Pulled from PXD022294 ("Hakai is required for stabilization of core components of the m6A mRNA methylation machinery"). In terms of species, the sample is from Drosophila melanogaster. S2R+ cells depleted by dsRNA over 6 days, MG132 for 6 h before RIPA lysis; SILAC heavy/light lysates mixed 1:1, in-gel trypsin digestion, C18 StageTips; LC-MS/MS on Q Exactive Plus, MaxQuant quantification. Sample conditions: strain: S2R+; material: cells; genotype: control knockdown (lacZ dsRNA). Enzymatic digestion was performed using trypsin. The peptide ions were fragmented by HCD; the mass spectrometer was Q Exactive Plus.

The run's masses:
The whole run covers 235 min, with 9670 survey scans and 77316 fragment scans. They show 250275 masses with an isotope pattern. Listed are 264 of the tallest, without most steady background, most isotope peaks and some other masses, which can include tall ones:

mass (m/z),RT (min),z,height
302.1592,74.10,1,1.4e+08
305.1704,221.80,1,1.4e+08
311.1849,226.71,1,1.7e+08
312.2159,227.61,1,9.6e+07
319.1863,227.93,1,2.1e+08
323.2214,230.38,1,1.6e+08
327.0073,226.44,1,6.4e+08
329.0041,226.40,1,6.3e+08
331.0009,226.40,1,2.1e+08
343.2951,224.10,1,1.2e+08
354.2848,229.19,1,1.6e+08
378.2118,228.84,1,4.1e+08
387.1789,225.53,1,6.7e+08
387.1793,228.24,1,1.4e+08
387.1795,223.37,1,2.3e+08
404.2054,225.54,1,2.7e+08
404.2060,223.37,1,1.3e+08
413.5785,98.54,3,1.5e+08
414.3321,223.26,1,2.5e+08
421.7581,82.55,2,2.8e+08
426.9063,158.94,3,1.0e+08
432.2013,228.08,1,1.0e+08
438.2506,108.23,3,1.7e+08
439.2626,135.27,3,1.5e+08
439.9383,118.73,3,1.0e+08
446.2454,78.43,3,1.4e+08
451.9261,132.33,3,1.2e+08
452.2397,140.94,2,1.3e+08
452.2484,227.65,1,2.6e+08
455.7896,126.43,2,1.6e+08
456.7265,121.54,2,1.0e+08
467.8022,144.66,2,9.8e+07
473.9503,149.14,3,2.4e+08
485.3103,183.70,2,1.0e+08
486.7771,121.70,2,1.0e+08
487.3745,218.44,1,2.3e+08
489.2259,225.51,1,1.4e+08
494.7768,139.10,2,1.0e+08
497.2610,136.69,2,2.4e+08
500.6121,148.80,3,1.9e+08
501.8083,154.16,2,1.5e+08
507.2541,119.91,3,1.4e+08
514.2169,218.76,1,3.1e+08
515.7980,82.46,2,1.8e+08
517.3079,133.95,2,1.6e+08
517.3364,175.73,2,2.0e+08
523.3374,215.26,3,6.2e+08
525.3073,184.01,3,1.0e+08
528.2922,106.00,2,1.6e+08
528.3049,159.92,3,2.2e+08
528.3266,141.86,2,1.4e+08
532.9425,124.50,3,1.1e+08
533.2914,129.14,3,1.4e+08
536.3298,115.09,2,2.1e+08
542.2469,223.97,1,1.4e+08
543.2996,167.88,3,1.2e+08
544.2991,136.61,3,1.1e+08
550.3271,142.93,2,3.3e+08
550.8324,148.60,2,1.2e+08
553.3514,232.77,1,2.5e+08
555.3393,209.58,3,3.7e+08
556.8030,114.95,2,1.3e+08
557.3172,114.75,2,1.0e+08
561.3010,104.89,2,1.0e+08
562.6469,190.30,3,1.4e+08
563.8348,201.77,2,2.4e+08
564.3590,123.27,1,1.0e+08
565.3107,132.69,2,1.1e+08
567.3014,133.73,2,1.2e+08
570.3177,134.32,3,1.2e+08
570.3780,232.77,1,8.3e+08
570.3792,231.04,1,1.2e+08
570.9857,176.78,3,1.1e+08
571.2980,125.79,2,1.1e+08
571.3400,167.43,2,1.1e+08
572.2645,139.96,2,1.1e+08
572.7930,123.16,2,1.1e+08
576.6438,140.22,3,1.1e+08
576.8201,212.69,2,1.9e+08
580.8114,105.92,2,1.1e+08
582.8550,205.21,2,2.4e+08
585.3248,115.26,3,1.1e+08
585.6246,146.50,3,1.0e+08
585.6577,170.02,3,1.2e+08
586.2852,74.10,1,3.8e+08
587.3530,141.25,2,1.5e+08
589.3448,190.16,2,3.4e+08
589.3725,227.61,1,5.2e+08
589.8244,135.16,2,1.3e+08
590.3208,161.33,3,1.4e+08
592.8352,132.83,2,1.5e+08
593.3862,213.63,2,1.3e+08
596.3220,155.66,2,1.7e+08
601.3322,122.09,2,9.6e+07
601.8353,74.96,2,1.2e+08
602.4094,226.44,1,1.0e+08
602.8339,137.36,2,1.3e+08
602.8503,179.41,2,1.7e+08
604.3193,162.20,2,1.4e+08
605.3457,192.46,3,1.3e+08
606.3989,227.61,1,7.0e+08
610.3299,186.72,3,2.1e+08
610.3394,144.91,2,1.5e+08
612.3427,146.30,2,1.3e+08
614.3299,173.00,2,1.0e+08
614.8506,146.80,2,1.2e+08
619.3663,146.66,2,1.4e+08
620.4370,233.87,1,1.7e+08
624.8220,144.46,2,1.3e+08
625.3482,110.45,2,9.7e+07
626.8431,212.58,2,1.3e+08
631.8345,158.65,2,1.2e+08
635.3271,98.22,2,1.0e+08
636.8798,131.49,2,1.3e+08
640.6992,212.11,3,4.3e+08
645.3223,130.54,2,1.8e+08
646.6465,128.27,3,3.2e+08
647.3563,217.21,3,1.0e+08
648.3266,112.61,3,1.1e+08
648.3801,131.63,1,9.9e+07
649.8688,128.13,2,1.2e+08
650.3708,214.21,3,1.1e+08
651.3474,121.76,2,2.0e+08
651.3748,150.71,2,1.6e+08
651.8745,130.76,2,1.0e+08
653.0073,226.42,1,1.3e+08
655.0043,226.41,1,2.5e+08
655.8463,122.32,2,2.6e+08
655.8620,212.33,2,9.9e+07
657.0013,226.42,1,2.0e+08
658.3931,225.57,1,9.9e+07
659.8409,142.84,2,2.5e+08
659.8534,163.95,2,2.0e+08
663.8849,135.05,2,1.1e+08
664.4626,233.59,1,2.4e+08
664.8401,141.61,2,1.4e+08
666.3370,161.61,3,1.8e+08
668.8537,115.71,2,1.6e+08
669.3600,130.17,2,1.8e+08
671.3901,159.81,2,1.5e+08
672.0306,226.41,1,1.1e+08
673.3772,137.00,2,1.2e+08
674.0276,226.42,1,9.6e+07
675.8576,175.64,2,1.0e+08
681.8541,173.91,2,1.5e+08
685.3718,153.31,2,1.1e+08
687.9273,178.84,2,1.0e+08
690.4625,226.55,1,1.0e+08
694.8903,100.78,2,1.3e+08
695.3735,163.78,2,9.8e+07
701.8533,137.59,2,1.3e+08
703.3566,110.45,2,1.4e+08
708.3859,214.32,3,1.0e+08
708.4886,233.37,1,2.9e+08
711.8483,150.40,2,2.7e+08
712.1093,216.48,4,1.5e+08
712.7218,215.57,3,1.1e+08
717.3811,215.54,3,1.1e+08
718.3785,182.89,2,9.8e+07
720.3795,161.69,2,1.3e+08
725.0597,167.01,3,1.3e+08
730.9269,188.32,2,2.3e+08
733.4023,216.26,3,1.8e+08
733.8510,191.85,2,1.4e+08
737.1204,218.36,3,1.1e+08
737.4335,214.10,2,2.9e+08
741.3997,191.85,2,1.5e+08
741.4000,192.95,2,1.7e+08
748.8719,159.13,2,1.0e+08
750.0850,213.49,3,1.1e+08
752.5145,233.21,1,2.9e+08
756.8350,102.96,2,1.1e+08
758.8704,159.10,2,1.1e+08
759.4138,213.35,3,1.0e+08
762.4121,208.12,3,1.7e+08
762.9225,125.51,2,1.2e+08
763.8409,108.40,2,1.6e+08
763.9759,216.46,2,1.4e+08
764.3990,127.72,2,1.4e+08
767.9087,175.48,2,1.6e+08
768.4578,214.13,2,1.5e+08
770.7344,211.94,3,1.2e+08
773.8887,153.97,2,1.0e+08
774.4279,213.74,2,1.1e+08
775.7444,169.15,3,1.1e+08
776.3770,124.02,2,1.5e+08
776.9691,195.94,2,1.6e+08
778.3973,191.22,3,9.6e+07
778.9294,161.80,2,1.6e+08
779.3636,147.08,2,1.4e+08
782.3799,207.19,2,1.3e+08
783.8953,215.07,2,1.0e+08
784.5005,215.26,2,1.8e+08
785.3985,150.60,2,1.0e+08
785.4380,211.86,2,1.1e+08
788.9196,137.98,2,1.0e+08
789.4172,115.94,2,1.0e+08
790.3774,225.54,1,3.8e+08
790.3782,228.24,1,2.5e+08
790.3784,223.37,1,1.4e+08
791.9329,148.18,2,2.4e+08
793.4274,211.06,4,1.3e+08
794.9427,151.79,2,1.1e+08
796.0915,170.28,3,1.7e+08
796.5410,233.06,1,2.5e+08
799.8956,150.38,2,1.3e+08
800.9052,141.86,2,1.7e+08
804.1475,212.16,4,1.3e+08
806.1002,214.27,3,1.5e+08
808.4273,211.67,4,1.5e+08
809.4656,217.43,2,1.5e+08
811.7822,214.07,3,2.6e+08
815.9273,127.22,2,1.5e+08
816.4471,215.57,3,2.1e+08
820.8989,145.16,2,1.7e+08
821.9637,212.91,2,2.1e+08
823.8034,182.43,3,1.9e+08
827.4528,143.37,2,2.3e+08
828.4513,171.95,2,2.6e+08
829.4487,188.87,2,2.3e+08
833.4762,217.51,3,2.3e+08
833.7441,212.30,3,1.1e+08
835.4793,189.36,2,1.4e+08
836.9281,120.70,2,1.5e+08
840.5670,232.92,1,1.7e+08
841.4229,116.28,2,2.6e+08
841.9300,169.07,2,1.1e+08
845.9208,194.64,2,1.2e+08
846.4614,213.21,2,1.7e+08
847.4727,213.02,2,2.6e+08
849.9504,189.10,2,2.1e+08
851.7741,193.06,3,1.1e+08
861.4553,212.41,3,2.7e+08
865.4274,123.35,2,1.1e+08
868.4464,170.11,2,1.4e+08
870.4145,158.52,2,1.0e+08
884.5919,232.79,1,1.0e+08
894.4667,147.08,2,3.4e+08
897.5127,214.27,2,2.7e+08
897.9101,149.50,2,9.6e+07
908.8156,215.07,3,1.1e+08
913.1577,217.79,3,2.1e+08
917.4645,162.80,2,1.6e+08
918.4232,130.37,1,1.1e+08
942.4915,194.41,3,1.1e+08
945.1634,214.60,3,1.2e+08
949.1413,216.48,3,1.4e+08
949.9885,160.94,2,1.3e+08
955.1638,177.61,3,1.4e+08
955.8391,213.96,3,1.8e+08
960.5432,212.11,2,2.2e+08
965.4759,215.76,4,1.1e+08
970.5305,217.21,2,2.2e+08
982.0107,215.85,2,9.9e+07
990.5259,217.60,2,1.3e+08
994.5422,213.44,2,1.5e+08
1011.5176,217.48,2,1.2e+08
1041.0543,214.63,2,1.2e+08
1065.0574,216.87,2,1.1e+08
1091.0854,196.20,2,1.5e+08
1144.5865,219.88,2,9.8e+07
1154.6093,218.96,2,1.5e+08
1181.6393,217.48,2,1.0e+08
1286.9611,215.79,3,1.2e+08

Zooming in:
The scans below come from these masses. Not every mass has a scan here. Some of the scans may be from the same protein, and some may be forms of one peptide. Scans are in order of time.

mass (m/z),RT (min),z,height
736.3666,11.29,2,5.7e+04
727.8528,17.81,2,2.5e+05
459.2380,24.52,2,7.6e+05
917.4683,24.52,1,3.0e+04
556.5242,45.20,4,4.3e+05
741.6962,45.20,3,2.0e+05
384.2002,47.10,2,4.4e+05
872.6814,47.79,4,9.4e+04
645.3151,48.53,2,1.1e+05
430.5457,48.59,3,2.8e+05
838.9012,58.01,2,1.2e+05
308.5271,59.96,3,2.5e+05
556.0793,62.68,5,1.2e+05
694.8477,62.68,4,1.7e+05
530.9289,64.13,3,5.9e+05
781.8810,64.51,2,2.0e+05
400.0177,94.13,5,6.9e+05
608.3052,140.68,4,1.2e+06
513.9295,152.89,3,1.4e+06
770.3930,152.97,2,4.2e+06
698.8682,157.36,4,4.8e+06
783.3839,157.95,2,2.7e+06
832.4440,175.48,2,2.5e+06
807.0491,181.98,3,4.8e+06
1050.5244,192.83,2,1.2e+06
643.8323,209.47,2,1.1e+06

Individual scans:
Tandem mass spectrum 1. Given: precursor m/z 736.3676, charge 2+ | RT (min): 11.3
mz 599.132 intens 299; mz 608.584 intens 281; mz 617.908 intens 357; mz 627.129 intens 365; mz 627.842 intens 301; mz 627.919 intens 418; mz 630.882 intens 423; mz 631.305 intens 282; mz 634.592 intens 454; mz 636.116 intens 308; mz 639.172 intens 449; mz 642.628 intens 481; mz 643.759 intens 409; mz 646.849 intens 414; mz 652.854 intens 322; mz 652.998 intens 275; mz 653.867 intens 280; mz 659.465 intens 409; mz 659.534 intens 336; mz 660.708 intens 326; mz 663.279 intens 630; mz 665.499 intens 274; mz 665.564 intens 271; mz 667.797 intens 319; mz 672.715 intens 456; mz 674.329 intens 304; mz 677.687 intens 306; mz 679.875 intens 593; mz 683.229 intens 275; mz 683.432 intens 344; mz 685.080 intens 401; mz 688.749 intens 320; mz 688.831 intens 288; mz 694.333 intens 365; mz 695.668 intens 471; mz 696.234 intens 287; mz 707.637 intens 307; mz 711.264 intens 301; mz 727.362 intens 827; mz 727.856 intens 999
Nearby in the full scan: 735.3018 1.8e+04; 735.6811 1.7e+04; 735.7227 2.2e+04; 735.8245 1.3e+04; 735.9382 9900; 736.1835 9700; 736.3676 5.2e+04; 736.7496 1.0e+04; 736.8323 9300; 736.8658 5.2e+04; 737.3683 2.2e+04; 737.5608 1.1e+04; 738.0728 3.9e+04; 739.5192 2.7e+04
Suggested sequence: QNSGNANAAGGASKPK (prob. 60%)
Fragment assignments:
| m/z | ion |
|---|---|
| 727.362 | prec-H2O++ |
| 727.856 | prec-NH3++ |

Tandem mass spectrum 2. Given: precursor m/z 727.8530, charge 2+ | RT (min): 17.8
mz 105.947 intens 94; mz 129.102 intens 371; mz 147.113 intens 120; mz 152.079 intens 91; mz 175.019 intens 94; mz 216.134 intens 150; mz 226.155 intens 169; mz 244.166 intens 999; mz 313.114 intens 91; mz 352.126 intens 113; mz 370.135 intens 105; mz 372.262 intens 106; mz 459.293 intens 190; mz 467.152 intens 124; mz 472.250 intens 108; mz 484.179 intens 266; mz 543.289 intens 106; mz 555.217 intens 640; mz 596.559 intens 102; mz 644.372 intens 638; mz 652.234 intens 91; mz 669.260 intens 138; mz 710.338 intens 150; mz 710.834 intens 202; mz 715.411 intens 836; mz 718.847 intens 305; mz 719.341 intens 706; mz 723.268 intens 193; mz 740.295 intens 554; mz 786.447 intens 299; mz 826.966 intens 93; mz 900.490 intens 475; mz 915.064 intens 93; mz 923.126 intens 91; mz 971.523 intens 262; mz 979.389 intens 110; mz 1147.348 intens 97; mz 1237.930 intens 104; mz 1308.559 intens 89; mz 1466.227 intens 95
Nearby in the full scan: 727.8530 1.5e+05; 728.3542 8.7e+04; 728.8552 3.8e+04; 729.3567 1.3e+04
Suggested sequence: (pyro)-QNSGNANAAGGASKPK (prob. 99%)
Fragment assignments:
| m/z | ion |
|---|---|
| 129.102 | y(1)-H2O+ |
| 147.113 | y(1)+ |
| 216.134 | internal SK |
| 226.155 | y(2)-H2O+ |
| 244.166 | y(2)+ |
| 313.114 | b(3)+ |
| 352.126 | b(4)-H2O+ |
| 370.135 | b(4)+ |
| 372.262 | y(3)+ |
| 459.293 | y(4)+ |
| 467.152 | b(5)-NH3+ |
| 484.179 | b(5)+ |
| 543.289 | y(12)++ |
| 555.217 | b(6)+ |
| 644.372 | y(7)+ |
| 652.234 | b(7)-NH3+ |
| 669.260 | b(7)+ |
| 715.411 | y(8)+ |
| 718.847 | prec-H2O++ |
| 719.341 | prec-NH3++ |
| 723.268 | b(8)-NH3+ |
| 740.295 | b(8)+ |
| 786.447 | y(9)+ |
| 900.490 | y(10)+ |
| 971.523 | y(11)+ |
| 979.389 | b(12)-NH3+ |

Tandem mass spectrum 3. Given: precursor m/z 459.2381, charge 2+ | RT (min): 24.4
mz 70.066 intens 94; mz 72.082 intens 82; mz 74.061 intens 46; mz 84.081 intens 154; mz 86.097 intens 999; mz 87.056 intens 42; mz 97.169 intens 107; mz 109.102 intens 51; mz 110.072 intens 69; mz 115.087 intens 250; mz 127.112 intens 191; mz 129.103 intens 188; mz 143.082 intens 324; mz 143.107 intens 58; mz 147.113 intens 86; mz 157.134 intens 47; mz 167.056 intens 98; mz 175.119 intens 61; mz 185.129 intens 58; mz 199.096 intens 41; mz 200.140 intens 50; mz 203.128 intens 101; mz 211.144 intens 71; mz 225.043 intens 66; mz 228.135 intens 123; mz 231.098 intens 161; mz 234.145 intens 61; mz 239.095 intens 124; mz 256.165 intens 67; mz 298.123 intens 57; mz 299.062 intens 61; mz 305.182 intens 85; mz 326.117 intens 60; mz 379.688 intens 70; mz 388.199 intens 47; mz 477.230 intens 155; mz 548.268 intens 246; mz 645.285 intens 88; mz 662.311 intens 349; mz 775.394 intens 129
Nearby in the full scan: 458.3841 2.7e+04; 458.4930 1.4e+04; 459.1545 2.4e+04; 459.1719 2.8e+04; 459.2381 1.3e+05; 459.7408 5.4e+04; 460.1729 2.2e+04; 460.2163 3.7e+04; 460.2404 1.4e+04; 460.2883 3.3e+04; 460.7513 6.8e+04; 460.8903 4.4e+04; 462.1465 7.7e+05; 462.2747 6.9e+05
Suggested sequence: AALNAGDASK (prob. 99%)
Fragment assignments:
| m/z | ion |
|---|---|
| 84.081 | imm. K-NH3 |
| 86.097 | imm. L/I |
| 87.056 | imm. N |
| 115.087 | a(2)+ |
| 129.103 | y(1)-H2O+ |
| 143.082 | b(2)+ |
| 147.113 | y(1)+ |
| 157.134 | internal AL-CO |
| 185.129 | internal AL |
| 200.140 | internal LN-CO |
| 228.135 | internal LN |
| 234.145 | y(2)+ |
| 256.165 | b(3)+ |
| 305.182 | y(3)+ |
| 379.688 | y(8)-NH3++ |
| 388.199 | y(8)++ |
| 477.230 | y(5)+ |
| 548.268 | y(6)+ |
| 645.285 | y(7)-NH3+ |
| 662.311 | y(7)+ |
| 775.394 | y(8)+ |

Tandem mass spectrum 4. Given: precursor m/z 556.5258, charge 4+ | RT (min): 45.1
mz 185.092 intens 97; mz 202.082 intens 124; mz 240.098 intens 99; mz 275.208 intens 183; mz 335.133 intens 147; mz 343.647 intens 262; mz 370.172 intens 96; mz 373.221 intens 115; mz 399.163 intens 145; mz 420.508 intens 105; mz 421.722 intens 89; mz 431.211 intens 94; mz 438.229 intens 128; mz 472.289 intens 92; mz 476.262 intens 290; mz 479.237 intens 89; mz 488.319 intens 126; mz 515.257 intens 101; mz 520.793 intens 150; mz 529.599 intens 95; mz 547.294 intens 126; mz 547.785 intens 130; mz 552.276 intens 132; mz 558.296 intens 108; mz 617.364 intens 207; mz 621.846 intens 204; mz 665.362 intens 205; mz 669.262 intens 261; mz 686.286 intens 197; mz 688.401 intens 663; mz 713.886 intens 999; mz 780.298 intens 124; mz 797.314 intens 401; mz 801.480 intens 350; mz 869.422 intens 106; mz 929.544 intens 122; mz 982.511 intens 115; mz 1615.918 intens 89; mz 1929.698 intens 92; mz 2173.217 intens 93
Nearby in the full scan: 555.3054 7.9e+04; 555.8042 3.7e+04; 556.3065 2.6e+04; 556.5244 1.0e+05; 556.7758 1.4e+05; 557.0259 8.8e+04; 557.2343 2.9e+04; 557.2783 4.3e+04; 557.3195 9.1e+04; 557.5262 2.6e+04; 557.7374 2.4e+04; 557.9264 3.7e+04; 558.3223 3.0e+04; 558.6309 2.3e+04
Suggested sequence: SNNHTDQPSGQQQLAENVKK (prob. 99%)
Fragment assignments:
| m/z | ion |
|---|---|
| 185.092 | internal PS |
| 202.082 | b(2)+ |
| 275.208 | y(2)+ |
| 335.133 | b(6)++ |
| 370.172 | internal QPSG |
| 399.163 | b(7)++ |
| 476.262 | y(13)+++ |
| 488.319 | y(4)+ |
| 520.793 | y(9)-NH3++ |
| 617.364 | y(5)+ |
| 621.846 | y(11)++ |
| 665.362 | y(12)++ |
| 669.262 | b(6)+ |
| 688.401 | y(6)+ |
| 713.886 | y(13)++ |
| 780.298 | b(7)-NH3+ |
| 797.314 | b(7)+ |
| 801.480 | y(7)+ |
| 929.544 | y(8)+ |

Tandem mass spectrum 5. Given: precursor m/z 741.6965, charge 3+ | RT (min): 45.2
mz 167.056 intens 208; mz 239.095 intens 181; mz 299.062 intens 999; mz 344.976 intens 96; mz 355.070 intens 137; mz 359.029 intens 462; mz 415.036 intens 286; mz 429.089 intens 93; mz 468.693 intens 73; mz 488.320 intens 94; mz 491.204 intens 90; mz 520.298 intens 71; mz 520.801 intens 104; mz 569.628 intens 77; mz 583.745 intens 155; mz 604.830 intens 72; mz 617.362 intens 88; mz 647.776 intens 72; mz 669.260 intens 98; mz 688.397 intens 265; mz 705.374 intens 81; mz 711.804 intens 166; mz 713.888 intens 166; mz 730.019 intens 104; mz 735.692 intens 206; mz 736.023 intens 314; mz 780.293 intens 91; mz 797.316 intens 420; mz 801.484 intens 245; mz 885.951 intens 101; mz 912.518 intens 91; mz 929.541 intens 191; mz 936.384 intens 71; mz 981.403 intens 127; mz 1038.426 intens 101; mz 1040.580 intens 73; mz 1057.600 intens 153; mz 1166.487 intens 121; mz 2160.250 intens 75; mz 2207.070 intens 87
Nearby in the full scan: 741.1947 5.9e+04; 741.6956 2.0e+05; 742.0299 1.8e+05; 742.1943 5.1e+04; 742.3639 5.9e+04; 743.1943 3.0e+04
Same neutral mass as scan 4, in a different charge state and at about the same time. Recurring here: that scan's b(6)+, b(7)+, y(4)+, y(5)+, y(6)+, y(7)+, y(8)+ and y(13)++.
Suggested sequence: SNNHTDQPSGQQQLAENVKK (prob. 99%)
Fragment assignments:
| m/z | ion |
|---|---|
| 488.320 | y(4)+ |
| 491.204 | b(9)++ |
| 520.298 | y(9)-H2O++ |
| 583.745 | b(11)++ |
| 617.362 | y(5)+ |
| 647.776 | b(12)++ |
| 669.260 | b(6)+ |
| 688.397 | y(6)+ |
| 705.374 | y(13)-NH3++ |
| 711.804 | b(13)++ |
| 713.888 | y(13)++ |
| 735.692 | prec-H2O+++ |
| 736.023 | prec-NH3+++ |
| 780.293 | b(7)-NH3+ |
| 797.316 | b(7)+ |
| 801.484 | y(7)+ |
| 885.951 | y(16)++ |
| 912.518 | y(8)-NH3+ |
| 929.541 | y(8)+ |
| 981.403 | b(9)+ |
| 1038.426 | b(10)+ |
| 1040.580 | y(9)-NH3+ |
| 1057.600 | y(9)+ |
| 1166.487 | b(11)+ |

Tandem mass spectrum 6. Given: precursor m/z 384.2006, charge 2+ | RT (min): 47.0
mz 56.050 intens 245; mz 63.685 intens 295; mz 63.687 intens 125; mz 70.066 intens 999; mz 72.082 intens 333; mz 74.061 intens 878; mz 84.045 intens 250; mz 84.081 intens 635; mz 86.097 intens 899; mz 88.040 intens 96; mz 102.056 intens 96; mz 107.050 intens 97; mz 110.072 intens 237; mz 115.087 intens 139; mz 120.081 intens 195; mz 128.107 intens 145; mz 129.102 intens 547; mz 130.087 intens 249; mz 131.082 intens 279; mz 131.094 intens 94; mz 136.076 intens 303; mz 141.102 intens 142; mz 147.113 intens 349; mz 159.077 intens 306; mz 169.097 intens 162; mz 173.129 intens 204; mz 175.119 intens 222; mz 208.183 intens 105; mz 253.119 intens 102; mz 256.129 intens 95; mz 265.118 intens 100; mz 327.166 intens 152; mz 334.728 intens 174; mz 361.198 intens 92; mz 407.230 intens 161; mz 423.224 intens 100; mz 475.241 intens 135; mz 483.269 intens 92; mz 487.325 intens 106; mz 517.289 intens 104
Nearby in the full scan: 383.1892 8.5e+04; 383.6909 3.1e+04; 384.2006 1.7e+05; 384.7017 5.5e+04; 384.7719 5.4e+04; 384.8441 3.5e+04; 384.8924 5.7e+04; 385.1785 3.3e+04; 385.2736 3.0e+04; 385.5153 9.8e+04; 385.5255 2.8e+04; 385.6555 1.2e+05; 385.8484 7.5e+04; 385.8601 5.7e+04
Suggested sequence: unknown

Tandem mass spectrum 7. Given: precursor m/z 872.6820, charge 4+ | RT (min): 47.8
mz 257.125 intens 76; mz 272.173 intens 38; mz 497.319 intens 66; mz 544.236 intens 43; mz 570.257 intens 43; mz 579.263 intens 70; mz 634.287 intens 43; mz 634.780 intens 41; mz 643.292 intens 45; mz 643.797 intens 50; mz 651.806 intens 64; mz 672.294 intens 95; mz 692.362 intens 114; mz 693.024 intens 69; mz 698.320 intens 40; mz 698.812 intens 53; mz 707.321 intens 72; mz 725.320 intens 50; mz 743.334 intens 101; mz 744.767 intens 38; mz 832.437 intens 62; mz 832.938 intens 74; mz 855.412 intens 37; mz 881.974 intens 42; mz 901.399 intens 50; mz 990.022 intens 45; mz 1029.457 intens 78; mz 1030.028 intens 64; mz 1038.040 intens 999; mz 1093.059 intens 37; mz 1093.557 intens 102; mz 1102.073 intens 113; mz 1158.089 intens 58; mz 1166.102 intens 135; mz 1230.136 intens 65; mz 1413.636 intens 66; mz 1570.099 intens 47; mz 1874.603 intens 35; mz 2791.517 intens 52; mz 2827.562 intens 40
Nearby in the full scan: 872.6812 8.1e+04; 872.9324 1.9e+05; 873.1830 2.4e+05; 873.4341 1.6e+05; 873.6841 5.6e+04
Suggested sequence: N(deam)GDKQQAGTQQQQPSQVQQQQAAQQQQPKPR (prob. 80%); alternatively NGDKQ(deam)QAGTQQQQPSQVQQQQAAQQQQPKPR (prob. 10%)
The peaks do not settle the modification site.
Fragment assignments (top candidate):
| m/z | ion |
|---|---|
| 257.125 | internal QQ |
| 272.173 | y(2)+ |
| 497.319 | y(4)+ |
| 544.236 | b(5)+ |
| 570.257 | b(11)-H2O++ |
| 579.263 | b(11)++ |
| 634.287 | b(12)-H2O++ |
| 634.780 | b(12)-NH3++ |
| 643.292 | b(12)++ |
| 643.797 | b(12)++ isotope |
| 672.294 | b(6)+ |
| 692.362 | y(18)+++ |
| 698.320 | b(13)-H2O++ |
| 698.812 | b(13)-NH3++ |
| 707.321 | b(13)++ |
| 725.320 | b(7)-H2O+ |
| 743.334 | b(7)+ |
| 832.437 | y(14)++ |
| 832.938 | y(14)++ isotope |
| 881.974 | y(15)++ |
| 901.399 | b(9)+ |
| 1029.457 | b(10)+ |
| 1038.040 | y(18)++ |
| 1093.059 | y(19)-H2O++ |
| 1093.557 | y(19)-NH3++ |
| 1102.073 | y(19)++ |
| 1166.102 | y(20)++ |
| 1230.136 | y(21)++ |
| 1413.636 | b(13)+ |

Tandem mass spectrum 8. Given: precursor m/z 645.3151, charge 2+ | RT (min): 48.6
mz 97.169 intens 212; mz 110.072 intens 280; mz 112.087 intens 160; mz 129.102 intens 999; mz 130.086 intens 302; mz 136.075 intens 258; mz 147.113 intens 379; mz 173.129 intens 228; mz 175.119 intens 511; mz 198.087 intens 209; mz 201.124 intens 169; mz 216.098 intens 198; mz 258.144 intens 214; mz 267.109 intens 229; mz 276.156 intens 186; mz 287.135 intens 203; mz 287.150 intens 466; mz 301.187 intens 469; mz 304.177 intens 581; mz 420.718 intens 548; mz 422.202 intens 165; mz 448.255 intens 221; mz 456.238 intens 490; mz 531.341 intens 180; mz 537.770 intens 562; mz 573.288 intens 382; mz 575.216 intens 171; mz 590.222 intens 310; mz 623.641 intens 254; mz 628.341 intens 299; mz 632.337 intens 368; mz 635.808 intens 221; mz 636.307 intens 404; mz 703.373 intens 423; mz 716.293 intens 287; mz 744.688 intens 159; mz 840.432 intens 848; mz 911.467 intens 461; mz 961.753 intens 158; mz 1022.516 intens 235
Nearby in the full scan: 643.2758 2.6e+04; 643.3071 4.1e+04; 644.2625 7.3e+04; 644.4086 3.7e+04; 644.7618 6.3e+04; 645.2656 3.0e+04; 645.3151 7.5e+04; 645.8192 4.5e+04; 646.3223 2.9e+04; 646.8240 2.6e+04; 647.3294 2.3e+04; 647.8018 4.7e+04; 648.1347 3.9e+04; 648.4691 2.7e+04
Suggested sequence: GSAYAHAENTLR (prob. 99%)
Fragment assignments:
| m/z | ion |
|---|---|
| 110.072 | imm. H |
| 112.087 | imm. R-NH3 |
| 136.075 | imm. Y |
| 175.119 | y(1)+ |
| 198.087 | b(3)-H2O+ |
| 216.098 | b(3)+ |
| 420.718 | y(7)++ |
| 456.238 | y(8)++ |
| 537.770 | y(9)++ |
| 573.288 | y(10)++ |
| 632.337 | y(5)+ |
| 636.307 | prec-H2O++ |
| 703.373 | y(6)+ |
| 840.432 | y(7)+ |
| 911.467 | y(8)+ |

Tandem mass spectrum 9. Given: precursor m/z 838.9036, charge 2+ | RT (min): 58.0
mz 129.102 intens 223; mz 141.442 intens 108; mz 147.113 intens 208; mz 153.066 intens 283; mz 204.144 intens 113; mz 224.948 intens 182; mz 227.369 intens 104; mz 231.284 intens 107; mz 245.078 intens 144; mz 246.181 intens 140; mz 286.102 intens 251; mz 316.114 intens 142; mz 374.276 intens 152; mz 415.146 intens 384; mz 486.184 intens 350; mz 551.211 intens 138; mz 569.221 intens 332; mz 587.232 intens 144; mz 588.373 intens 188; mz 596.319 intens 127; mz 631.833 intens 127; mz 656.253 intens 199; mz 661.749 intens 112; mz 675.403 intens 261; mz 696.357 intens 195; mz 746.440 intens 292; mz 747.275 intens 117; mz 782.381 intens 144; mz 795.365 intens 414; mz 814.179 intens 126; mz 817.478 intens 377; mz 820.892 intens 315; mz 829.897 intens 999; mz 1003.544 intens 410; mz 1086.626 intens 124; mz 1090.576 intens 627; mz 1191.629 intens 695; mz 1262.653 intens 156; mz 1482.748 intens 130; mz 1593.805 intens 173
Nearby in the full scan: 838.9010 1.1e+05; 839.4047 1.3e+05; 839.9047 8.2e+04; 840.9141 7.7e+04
Suggested sequence: unassigned

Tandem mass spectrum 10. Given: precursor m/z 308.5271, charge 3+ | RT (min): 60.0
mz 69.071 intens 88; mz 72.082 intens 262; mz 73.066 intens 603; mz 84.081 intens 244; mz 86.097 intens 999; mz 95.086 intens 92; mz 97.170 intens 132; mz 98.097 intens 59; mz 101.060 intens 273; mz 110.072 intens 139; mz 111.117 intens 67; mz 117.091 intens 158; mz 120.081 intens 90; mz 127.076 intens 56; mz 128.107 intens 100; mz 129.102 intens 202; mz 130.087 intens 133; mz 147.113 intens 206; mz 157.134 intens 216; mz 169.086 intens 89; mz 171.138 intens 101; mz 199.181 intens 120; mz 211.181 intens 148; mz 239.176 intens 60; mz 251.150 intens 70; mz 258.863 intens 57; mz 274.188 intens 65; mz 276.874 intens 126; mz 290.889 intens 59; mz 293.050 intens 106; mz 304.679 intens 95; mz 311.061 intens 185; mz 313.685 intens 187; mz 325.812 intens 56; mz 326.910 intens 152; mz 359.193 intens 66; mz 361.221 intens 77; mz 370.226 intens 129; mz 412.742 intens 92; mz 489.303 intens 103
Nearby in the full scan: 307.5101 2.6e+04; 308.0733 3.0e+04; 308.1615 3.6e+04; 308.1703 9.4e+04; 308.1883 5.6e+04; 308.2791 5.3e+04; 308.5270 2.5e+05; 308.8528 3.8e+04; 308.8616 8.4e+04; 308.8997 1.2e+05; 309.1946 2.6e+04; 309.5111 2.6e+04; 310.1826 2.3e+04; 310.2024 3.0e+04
Suggested sequence: ALLHTQLK (prob. 99%)
Fragment assignments:
| m/z | ion |
|---|---|
| 84.081 | imm. K-NH3 |
| 86.097 | imm. L/I |
| 110.072 | imm. H |
| 129.102 | y(1)-H2O+ |
| 130.087 | y(1)-NH3+ |
| 147.113 | y(1)+ |
| 157.134 | a(2)+ |
| 304.679 | y(5)-H2O++ |
| 313.685 | y(5)++ |
| 361.221 | y(6)-H2O++ |
| 370.226 | y(6)++ |
| 489.303 | y(4)+ |

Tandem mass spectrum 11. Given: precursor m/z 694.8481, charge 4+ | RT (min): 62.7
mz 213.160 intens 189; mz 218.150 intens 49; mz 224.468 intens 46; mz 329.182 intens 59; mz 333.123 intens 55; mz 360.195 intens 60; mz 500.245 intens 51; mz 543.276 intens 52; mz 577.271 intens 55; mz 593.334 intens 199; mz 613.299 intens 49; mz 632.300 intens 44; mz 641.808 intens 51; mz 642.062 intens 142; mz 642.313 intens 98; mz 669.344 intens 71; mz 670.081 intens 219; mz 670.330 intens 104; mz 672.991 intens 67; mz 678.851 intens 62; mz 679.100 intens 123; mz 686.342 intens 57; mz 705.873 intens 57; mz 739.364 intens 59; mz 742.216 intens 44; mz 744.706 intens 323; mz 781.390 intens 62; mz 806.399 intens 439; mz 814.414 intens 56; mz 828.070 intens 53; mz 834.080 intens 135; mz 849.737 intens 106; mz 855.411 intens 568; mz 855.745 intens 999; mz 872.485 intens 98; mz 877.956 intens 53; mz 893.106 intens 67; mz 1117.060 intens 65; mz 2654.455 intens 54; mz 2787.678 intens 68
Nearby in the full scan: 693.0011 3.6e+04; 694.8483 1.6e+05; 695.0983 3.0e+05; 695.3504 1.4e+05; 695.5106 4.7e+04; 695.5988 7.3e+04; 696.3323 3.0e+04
Suggested sequence: VLM(ox)GQPEHNKTDSDKAHEEVLINR (prob. 90%)
Fragment assignments:
| m/z | ion |
|---|---|
| 213.160 | b(2)+ |
| 333.123 | internal M(ox)GQ |
| 360.195 | b(3)+ |
| 641.808 | y(22)++++ |
| 642.062 | y(22)++++ isotope |
| 642.313 | y(22)++++ 2nd isotope |
| 669.344 | y(17)+++ |
| 670.081 | y(23)++++ |
| 670.330 | y(23)++++ isotope |
| 678.851 | prec-CH4SO++++ |
| 679.100 | prec-CH4SO++++ isotope |
| 705.873 | y(12)++ |
| 744.706 | y(19)+++ |
| 806.399 | y(21)+++ |
| 855.411 | y(22)+++ |
| 855.745 | y(22)+++ isotope |
| 872.485 | y(7)+ |
| 877.956 | y(15)++ |
| 893.106 | y(23)+++ |

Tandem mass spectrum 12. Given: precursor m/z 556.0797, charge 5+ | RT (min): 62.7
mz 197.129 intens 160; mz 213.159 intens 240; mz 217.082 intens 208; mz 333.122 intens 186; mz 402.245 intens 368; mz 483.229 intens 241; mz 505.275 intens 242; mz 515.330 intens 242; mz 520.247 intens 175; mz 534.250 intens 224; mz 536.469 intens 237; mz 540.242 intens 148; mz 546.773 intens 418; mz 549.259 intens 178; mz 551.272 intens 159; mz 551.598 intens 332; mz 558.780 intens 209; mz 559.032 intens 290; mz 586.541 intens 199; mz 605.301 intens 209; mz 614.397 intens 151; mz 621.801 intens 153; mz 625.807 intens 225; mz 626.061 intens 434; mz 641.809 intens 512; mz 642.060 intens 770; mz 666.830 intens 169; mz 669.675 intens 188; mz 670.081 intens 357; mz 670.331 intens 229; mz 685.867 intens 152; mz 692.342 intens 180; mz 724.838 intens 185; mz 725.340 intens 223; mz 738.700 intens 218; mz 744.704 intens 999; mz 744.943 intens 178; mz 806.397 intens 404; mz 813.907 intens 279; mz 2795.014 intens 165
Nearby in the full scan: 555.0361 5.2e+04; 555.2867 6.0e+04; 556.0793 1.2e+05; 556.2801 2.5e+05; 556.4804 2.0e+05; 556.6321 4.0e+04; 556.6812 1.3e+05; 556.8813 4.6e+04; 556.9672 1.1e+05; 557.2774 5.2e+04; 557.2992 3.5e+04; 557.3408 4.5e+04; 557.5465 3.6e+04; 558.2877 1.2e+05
Same neutral mass as scan 11, in a different charge state and at about the same time. Shared peaks include that scan's b(2)+, y(19)+++ and y(21)+++.
Suggested sequence: VLM(ox)GQPEHNKTDSDKAHEEVLINR (prob. 90%)
Fragment assignments:
| m/z | ion |
|---|---|
| 213.159 | b(2)+ |
| 333.122 | internal M(ox)GQ |
| 402.245 | y(3)+ |
| 505.275 | y(8)++ |
| 515.330 | y(4)+ |
| 614.397 | y(5)+ |
| 744.704 | y(19)+++ |
| 806.397 | y(21)+++ |
| 813.907 | y(14)++ |

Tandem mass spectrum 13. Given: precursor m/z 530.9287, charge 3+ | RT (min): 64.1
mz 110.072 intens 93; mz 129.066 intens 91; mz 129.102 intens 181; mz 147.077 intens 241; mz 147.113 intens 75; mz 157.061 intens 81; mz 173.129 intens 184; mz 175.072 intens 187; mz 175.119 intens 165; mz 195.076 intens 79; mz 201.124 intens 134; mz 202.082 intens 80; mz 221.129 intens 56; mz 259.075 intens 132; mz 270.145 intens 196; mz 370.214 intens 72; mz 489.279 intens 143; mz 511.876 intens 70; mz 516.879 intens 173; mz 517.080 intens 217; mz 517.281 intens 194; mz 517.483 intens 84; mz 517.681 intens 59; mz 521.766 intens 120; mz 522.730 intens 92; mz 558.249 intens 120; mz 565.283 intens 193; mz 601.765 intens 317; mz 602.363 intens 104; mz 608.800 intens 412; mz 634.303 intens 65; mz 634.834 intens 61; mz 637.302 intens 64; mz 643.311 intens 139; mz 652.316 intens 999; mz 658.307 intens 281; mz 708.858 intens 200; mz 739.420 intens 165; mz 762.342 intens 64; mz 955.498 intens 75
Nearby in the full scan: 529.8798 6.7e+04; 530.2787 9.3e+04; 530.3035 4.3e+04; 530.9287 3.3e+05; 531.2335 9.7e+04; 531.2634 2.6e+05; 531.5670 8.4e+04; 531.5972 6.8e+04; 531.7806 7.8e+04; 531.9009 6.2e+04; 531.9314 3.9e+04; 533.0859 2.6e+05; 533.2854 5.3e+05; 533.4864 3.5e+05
Suggested sequence: SSISSSSSEHLNSIR (prob. 99%)
Fragment assignments:
| m/z | ion |
|---|---|
| 110.072 | imm. H |
| 147.077 | a(2)+ |
| 157.061 | b(2)-H2O+ |
| 173.129 | internal SI-CO |
| 175.072 | b(2)+ |
| 175.119 | y(1)+ |
| 201.124 | internal SI |
| 202.082 | internal NS |
| 270.145 | b(3)-H2O+ |
| 370.214 | y(6)++ |
| 489.279 | y(4)+ |
| 521.766 | y(9)++ |
| 565.283 | y(10)++ |
| 602.363 | y(5)+ |
| 608.800 | y(11)++ |
| 643.311 | y(12)-H2O++ |
| 652.316 | y(12)++ |
| 708.858 | y(13)++ |
| 739.420 | y(6)+ |
| 955.498 | y(8)+ |

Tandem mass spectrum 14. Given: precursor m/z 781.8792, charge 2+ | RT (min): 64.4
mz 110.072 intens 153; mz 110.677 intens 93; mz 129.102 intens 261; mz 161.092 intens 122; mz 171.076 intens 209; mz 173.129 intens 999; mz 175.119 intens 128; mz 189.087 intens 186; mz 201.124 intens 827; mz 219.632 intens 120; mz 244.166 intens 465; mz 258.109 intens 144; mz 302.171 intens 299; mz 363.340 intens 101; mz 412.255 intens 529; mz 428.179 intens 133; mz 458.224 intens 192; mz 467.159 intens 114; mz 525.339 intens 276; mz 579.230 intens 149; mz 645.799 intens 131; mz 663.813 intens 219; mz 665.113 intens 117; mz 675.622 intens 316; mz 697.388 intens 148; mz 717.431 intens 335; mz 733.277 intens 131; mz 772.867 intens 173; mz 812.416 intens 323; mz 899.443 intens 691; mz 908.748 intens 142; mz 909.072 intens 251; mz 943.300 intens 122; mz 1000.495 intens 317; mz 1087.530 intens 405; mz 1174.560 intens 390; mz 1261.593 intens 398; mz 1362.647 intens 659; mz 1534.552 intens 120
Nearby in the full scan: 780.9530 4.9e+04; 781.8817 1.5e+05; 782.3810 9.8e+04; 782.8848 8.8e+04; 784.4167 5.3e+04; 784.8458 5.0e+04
Suggested sequence: not identified

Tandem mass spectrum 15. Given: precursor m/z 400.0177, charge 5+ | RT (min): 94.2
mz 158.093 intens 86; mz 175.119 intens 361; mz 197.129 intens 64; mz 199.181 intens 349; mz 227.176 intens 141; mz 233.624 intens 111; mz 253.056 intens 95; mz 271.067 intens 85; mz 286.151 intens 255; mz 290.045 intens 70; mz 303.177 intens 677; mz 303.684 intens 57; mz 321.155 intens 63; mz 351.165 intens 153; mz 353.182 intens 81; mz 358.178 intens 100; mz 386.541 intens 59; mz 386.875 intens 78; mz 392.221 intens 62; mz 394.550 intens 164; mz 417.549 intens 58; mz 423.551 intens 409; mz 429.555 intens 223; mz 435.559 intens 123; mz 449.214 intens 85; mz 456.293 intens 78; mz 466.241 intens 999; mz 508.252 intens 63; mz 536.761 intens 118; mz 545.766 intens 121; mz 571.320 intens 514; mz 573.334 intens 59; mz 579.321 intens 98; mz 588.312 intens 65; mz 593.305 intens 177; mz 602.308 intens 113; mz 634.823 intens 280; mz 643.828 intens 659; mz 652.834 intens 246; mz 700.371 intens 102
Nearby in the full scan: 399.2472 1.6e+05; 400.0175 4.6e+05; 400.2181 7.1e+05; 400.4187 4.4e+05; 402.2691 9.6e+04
Suggested sequence: no peptide assigned

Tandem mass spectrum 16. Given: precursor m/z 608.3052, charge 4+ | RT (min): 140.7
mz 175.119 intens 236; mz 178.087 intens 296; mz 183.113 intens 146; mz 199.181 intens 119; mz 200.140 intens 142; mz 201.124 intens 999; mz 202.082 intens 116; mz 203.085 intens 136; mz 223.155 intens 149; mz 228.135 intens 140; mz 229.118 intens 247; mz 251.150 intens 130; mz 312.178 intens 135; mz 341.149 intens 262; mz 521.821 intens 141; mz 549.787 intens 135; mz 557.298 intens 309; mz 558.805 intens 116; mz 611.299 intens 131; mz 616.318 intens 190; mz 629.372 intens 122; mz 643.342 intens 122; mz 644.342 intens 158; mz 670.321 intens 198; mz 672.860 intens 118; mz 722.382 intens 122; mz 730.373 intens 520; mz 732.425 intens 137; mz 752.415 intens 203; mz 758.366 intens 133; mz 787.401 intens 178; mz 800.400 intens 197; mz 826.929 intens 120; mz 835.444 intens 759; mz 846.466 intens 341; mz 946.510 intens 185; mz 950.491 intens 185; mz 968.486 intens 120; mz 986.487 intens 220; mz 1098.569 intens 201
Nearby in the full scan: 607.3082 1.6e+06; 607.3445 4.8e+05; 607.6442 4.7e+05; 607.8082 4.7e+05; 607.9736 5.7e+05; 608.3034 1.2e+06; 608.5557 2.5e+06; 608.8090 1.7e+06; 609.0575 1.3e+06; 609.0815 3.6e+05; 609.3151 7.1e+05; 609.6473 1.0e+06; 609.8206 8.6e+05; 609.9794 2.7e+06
Suggested sequence: DLSNTTEPLDIDNHLAQQIHR (prob. 99%)
Fragment assignments:
| m/z | ion |
|---|---|
| 175.119 | y(1)+ |
| 201.124 | a(2)+ |
| 202.082 | internal SN |
| 223.155 | internal HL-CO |
| 229.118 | b(2)+ |
| 251.150 | internal HL |
| 312.178 | y(2)+ |
| 557.298 | y(14)+++ |
| 558.805 | y(9)++ |
| 616.318 | y(10)++ |
| 672.860 | y(11)++ |
| 730.373 | y(12)++ |
| 752.415 | y(6)+ |
| 826.929 | y(14)-NH3++ |
| 835.444 | y(14)++ |
| 950.491 | y(16)++ |

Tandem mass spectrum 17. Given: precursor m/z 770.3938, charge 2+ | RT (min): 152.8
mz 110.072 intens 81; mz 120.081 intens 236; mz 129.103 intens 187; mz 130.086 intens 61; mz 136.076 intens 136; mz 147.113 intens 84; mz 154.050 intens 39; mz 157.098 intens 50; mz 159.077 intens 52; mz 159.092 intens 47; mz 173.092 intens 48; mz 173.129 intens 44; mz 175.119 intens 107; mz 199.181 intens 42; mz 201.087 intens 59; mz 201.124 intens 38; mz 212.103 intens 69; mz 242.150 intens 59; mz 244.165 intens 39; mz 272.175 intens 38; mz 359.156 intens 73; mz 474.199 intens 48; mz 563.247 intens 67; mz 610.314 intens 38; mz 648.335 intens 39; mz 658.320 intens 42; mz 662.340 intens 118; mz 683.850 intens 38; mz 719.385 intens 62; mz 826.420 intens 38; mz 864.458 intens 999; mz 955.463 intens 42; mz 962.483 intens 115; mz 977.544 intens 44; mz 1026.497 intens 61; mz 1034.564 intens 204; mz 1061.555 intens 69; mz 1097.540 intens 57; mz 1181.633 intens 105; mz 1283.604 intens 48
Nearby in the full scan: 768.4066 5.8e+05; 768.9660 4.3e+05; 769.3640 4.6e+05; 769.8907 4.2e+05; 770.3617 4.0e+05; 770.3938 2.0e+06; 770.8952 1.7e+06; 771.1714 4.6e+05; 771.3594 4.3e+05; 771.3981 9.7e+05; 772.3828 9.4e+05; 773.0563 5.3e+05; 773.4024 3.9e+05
Suggested sequence: ASAEFGIPTGTLYGR (prob. 90%)
Fragment assignments:
| m/z | ion |
|---|---|
| 120.081 | imm. F |
| 136.076 | imm. Y |
| 159.077 | b(2)+ |
| 173.092 | internal AE-CO |
| 175.119 | y(1)+ |
| 201.087 | internal AE |
| 212.103 | b(3)-H2O+ |
| 359.156 | b(4)+ |
| 563.247 | b(6)+ |
| 658.320 | b(7)-H2O+ |
| 864.458 | y(8)+ |
| 977.544 | y(9)+ |
| 1034.564 | y(10)+ |
| 1181.633 | y(11)+ |

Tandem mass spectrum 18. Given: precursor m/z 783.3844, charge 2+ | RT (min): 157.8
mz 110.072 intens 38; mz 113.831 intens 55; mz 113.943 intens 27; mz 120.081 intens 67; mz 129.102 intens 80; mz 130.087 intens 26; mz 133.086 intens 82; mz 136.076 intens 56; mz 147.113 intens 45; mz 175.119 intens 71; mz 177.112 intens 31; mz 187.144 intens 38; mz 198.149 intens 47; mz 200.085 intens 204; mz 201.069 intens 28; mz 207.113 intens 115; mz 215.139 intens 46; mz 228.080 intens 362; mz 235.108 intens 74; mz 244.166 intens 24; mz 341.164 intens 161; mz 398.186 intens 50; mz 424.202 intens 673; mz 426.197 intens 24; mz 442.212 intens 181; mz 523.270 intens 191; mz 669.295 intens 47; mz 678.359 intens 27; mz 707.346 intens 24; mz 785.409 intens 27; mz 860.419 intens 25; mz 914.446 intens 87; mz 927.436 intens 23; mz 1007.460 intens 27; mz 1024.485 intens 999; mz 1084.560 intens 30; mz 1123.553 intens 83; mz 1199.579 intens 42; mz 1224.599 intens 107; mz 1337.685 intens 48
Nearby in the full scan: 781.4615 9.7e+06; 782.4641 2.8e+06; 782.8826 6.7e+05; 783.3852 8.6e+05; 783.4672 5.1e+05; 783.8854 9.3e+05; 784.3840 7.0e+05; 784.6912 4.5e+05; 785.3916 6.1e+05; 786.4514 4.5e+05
Suggested sequence: no peptide assigned

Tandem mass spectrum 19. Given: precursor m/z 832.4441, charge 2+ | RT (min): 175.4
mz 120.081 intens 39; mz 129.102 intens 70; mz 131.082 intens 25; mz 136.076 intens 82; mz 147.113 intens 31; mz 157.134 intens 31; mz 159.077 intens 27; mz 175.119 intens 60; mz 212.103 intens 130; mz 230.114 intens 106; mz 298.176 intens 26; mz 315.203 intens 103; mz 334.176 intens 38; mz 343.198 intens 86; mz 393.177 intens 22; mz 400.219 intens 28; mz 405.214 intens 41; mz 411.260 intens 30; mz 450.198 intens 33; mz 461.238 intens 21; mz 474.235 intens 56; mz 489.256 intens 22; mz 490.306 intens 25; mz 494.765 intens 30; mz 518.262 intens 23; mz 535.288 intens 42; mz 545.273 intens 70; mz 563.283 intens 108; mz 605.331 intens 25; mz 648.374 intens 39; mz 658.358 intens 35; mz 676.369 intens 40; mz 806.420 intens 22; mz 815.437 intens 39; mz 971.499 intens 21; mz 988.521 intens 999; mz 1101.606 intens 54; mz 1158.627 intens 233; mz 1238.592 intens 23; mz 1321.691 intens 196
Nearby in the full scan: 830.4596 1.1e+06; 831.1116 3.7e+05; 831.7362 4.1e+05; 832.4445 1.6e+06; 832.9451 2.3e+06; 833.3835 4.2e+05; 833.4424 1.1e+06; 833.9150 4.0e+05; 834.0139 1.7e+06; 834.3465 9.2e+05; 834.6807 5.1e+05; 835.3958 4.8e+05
Suggested sequence: ASAIYGIPSTTLWQR (prob. 99%)
Fragment assignments:
| m/z | ion |
|---|---|
| 131.082 | a(2)+ |
| 136.076 | imm. Y |
| 159.077 | b(2)+ |
| 175.119 | y(1)+ |
| 212.103 | b(3)-H2O+ |
| 230.114 | b(3)+ |
| 298.176 | internal IPS |
| 315.203 | a(4)+ |
| 334.176 | internal IYG |
| 343.198 | b(4)+ |
| 405.214 | internal AIYG |
| 489.256 | y(3)+ |
| 494.765 | y(8)++ |
| 535.288 | a(6)+ |
| 545.273 | b(6)-H2O+ |
| 563.283 | b(6)+ |
| 648.374 | a(7)+ |
| 658.358 | b(7)-H2O+ |
| 676.369 | b(7)+ |
| 971.499 | y(8)-NH3+ |
| 988.521 | y(8)+ |
| 1101.606 | y(9)+ |
| 1158.627 | y(10)+ |
| 1321.691 | y(11)+ |

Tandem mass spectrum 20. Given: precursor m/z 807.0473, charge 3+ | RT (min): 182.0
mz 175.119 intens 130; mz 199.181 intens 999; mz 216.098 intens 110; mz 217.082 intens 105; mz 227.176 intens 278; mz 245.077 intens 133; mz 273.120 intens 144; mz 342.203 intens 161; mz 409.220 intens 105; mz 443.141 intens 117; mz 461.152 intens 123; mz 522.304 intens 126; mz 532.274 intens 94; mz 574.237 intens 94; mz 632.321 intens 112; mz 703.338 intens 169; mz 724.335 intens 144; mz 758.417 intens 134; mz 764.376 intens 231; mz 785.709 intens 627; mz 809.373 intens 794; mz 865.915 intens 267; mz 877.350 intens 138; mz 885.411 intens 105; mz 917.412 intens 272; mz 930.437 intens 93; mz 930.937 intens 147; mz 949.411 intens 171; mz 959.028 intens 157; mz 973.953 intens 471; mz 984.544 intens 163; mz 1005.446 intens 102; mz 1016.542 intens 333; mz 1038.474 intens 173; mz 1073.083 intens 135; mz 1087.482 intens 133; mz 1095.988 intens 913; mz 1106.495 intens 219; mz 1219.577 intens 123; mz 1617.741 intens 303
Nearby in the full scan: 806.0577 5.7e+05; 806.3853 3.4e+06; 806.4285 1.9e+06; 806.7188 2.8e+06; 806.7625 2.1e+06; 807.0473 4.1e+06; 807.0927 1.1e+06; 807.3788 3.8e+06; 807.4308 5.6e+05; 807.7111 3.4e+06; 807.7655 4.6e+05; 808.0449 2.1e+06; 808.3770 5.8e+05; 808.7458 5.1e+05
Suggested sequence: not identified

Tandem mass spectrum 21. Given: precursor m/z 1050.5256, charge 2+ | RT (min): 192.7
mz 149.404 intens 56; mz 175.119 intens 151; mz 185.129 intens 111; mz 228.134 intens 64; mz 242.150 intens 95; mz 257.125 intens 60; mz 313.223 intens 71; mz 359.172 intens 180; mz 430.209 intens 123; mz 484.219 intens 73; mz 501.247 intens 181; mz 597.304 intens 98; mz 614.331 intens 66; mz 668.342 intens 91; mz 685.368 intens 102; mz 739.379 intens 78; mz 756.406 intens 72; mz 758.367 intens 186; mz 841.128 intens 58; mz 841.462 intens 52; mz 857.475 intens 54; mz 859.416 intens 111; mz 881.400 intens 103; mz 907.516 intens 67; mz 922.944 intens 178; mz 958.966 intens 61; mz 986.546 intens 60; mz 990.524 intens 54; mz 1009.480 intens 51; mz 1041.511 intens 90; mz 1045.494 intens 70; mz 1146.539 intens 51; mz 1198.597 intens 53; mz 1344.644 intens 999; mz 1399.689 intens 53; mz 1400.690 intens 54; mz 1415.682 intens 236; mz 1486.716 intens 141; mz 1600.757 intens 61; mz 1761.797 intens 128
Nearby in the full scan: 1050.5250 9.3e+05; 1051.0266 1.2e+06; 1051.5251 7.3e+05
Suggested sequence: LAAPFNAAPTTWTPEDLER (prob. 99%)
Fragment assignments:
| m/z | ion |
|---|---|
| 175.119 | y(1)+ |
| 185.129 | b(2)+ |
| 257.125 | internal NAA |
| 359.172 | internal PFN |
| 430.209 | internal APFN |
| 501.247 | internal PFNAA |
| 597.304 | b(6)-NH3+ |
| 614.331 | b(6)+ |
| 668.342 | b(7)-NH3+ |
| 685.368 | b(7)+ |
| 739.379 | b(8)-NH3+ |
| 756.406 | b(8)+ |
| 758.367 | y(6)+ |
| 859.416 | y(7)+ |
| 922.944 | y(16)++ |
| 1041.511 | prec-H2O++ |
| 1045.494 | y(8)+ |
| 1146.539 | y(9)+ |
| 1344.644 | y(11)+ |
| 1415.682 | y(12)+ |
| 1486.716 | y(13)+ |
| 1600.757 | y(14)+ |

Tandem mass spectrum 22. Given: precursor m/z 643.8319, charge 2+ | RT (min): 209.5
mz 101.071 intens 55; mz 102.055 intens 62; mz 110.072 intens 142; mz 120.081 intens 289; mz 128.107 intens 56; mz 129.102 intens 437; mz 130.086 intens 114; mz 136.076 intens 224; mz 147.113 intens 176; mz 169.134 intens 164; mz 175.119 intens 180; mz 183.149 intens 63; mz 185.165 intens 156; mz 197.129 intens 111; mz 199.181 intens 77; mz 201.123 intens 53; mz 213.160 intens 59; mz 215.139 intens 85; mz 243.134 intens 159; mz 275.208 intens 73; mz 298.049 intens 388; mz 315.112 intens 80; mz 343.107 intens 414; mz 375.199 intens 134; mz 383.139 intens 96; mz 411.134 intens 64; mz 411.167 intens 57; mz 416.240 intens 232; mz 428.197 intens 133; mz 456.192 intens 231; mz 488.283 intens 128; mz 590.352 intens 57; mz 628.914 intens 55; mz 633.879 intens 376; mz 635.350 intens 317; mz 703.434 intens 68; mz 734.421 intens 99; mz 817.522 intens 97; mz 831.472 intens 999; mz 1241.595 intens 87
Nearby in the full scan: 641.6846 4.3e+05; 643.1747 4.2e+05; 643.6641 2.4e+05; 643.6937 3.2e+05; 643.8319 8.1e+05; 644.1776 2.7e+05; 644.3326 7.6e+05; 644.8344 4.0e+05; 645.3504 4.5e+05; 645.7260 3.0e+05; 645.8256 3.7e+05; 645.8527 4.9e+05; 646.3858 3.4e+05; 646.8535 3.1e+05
Suggested sequence: C(nem)NLPVFLAER (prob. 99%)
Fragment assignments:
| m/z | ion |
|---|---|
| 102.055 | imm. E |
| 120.081 | imm. F |
| 169.134 | internal PV-CO |
| 175.119 | y(1)+ |
| 197.129 | internal PV |
| 315.112 | a(2)+ |
| 343.107 | b(2)+ |
| 375.199 | y(3)+ |
| 416.240 | y(7)++ |
| 428.197 | a(3)+ |
| 456.192 | b(3)+ |
| 488.283 | y(4)+ |
| 635.350 | y(5)+ |
| 734.421 | y(6)+ |
| 831.472 | y(7)+ |

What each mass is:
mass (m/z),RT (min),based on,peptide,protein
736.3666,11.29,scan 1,QNSGNANAAGGASKPK (uncertain),"Fmr1, if the peptide is right"
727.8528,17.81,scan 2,(pyro)-QNSGNANAAGGASKPK,Fmr1
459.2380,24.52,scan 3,AALNAGDASK,Fmr1
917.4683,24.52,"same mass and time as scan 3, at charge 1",AALNAGDASK,Fmr1
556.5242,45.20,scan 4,SNNHTDQPSGQQQLAENVKK,Fmr1
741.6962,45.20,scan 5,SNNHTDQPSGQQQLAENVKK,Fmr1
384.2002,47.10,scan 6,not assigned,-
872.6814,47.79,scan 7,N(deam)GDKQQAGTQQQQPSQVQQQQAAQQQQPKPR (site uncertain),Fmr1
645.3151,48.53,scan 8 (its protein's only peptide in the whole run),GSAYAHAENTLR,Hacl (rests on one peptide)
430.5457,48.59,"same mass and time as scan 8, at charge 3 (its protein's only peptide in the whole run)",GSAYAHAENTLR,Hacl (rests on one peptide)
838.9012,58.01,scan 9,not assigned,-
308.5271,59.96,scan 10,ALLHTQLK,MICAL-like
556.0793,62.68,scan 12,VLM(ox)GQPEHNKTDSDKAHEEVLINR,MICAL-like
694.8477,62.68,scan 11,VLM(ox)GQPEHNKTDSDKAHEEVLINR,MICAL-like
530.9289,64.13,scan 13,SSISSSSSEHLNSIR,MICAL-like
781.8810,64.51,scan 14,not assigned,-
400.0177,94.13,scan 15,not assigned,-
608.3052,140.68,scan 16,DLSNTTEPLDIDNHLAQQIHR,psq
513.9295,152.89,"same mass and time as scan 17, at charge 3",ASAEFGIPTGTLYGR,psq
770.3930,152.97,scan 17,ASAEFGIPTGTLYGR,psq
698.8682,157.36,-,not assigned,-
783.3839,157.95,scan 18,not assigned,-
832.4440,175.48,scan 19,ASAIYGIPSTTLWQR,psq
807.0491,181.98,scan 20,not assigned,-
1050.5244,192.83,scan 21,LAAPFNAAPTTWTPEDLER,psq
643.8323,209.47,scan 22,C(nem)NLPVFLAER,MICAL-like

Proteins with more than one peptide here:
- Scans 2, 3, 4, 5 and 7: 4 peptides of Fragile X messenger ribonucleoprotein 1 homolog (Fmr1, Q9NFU0). These scans cover residues 591-616, 621-651 and 657-676 of its 684 residues. Scan 1 may belong here too.
- Scans 10, 11, 12, 13 and 22: 4 peptides of LD45758p (MICAL-like, Q9VU34). These scans cover residues 153-162, 561-575, 656-663 and 881-904 of its 1010 residues.
- Scans 16, 17, 19 and 21: 4 peptides of Pipsqueak, isoform O (psq, A0A6M3Q7H0). These scans cover residues 471-491, 733-747, 809-827 and 842-856 of its 1170 residues.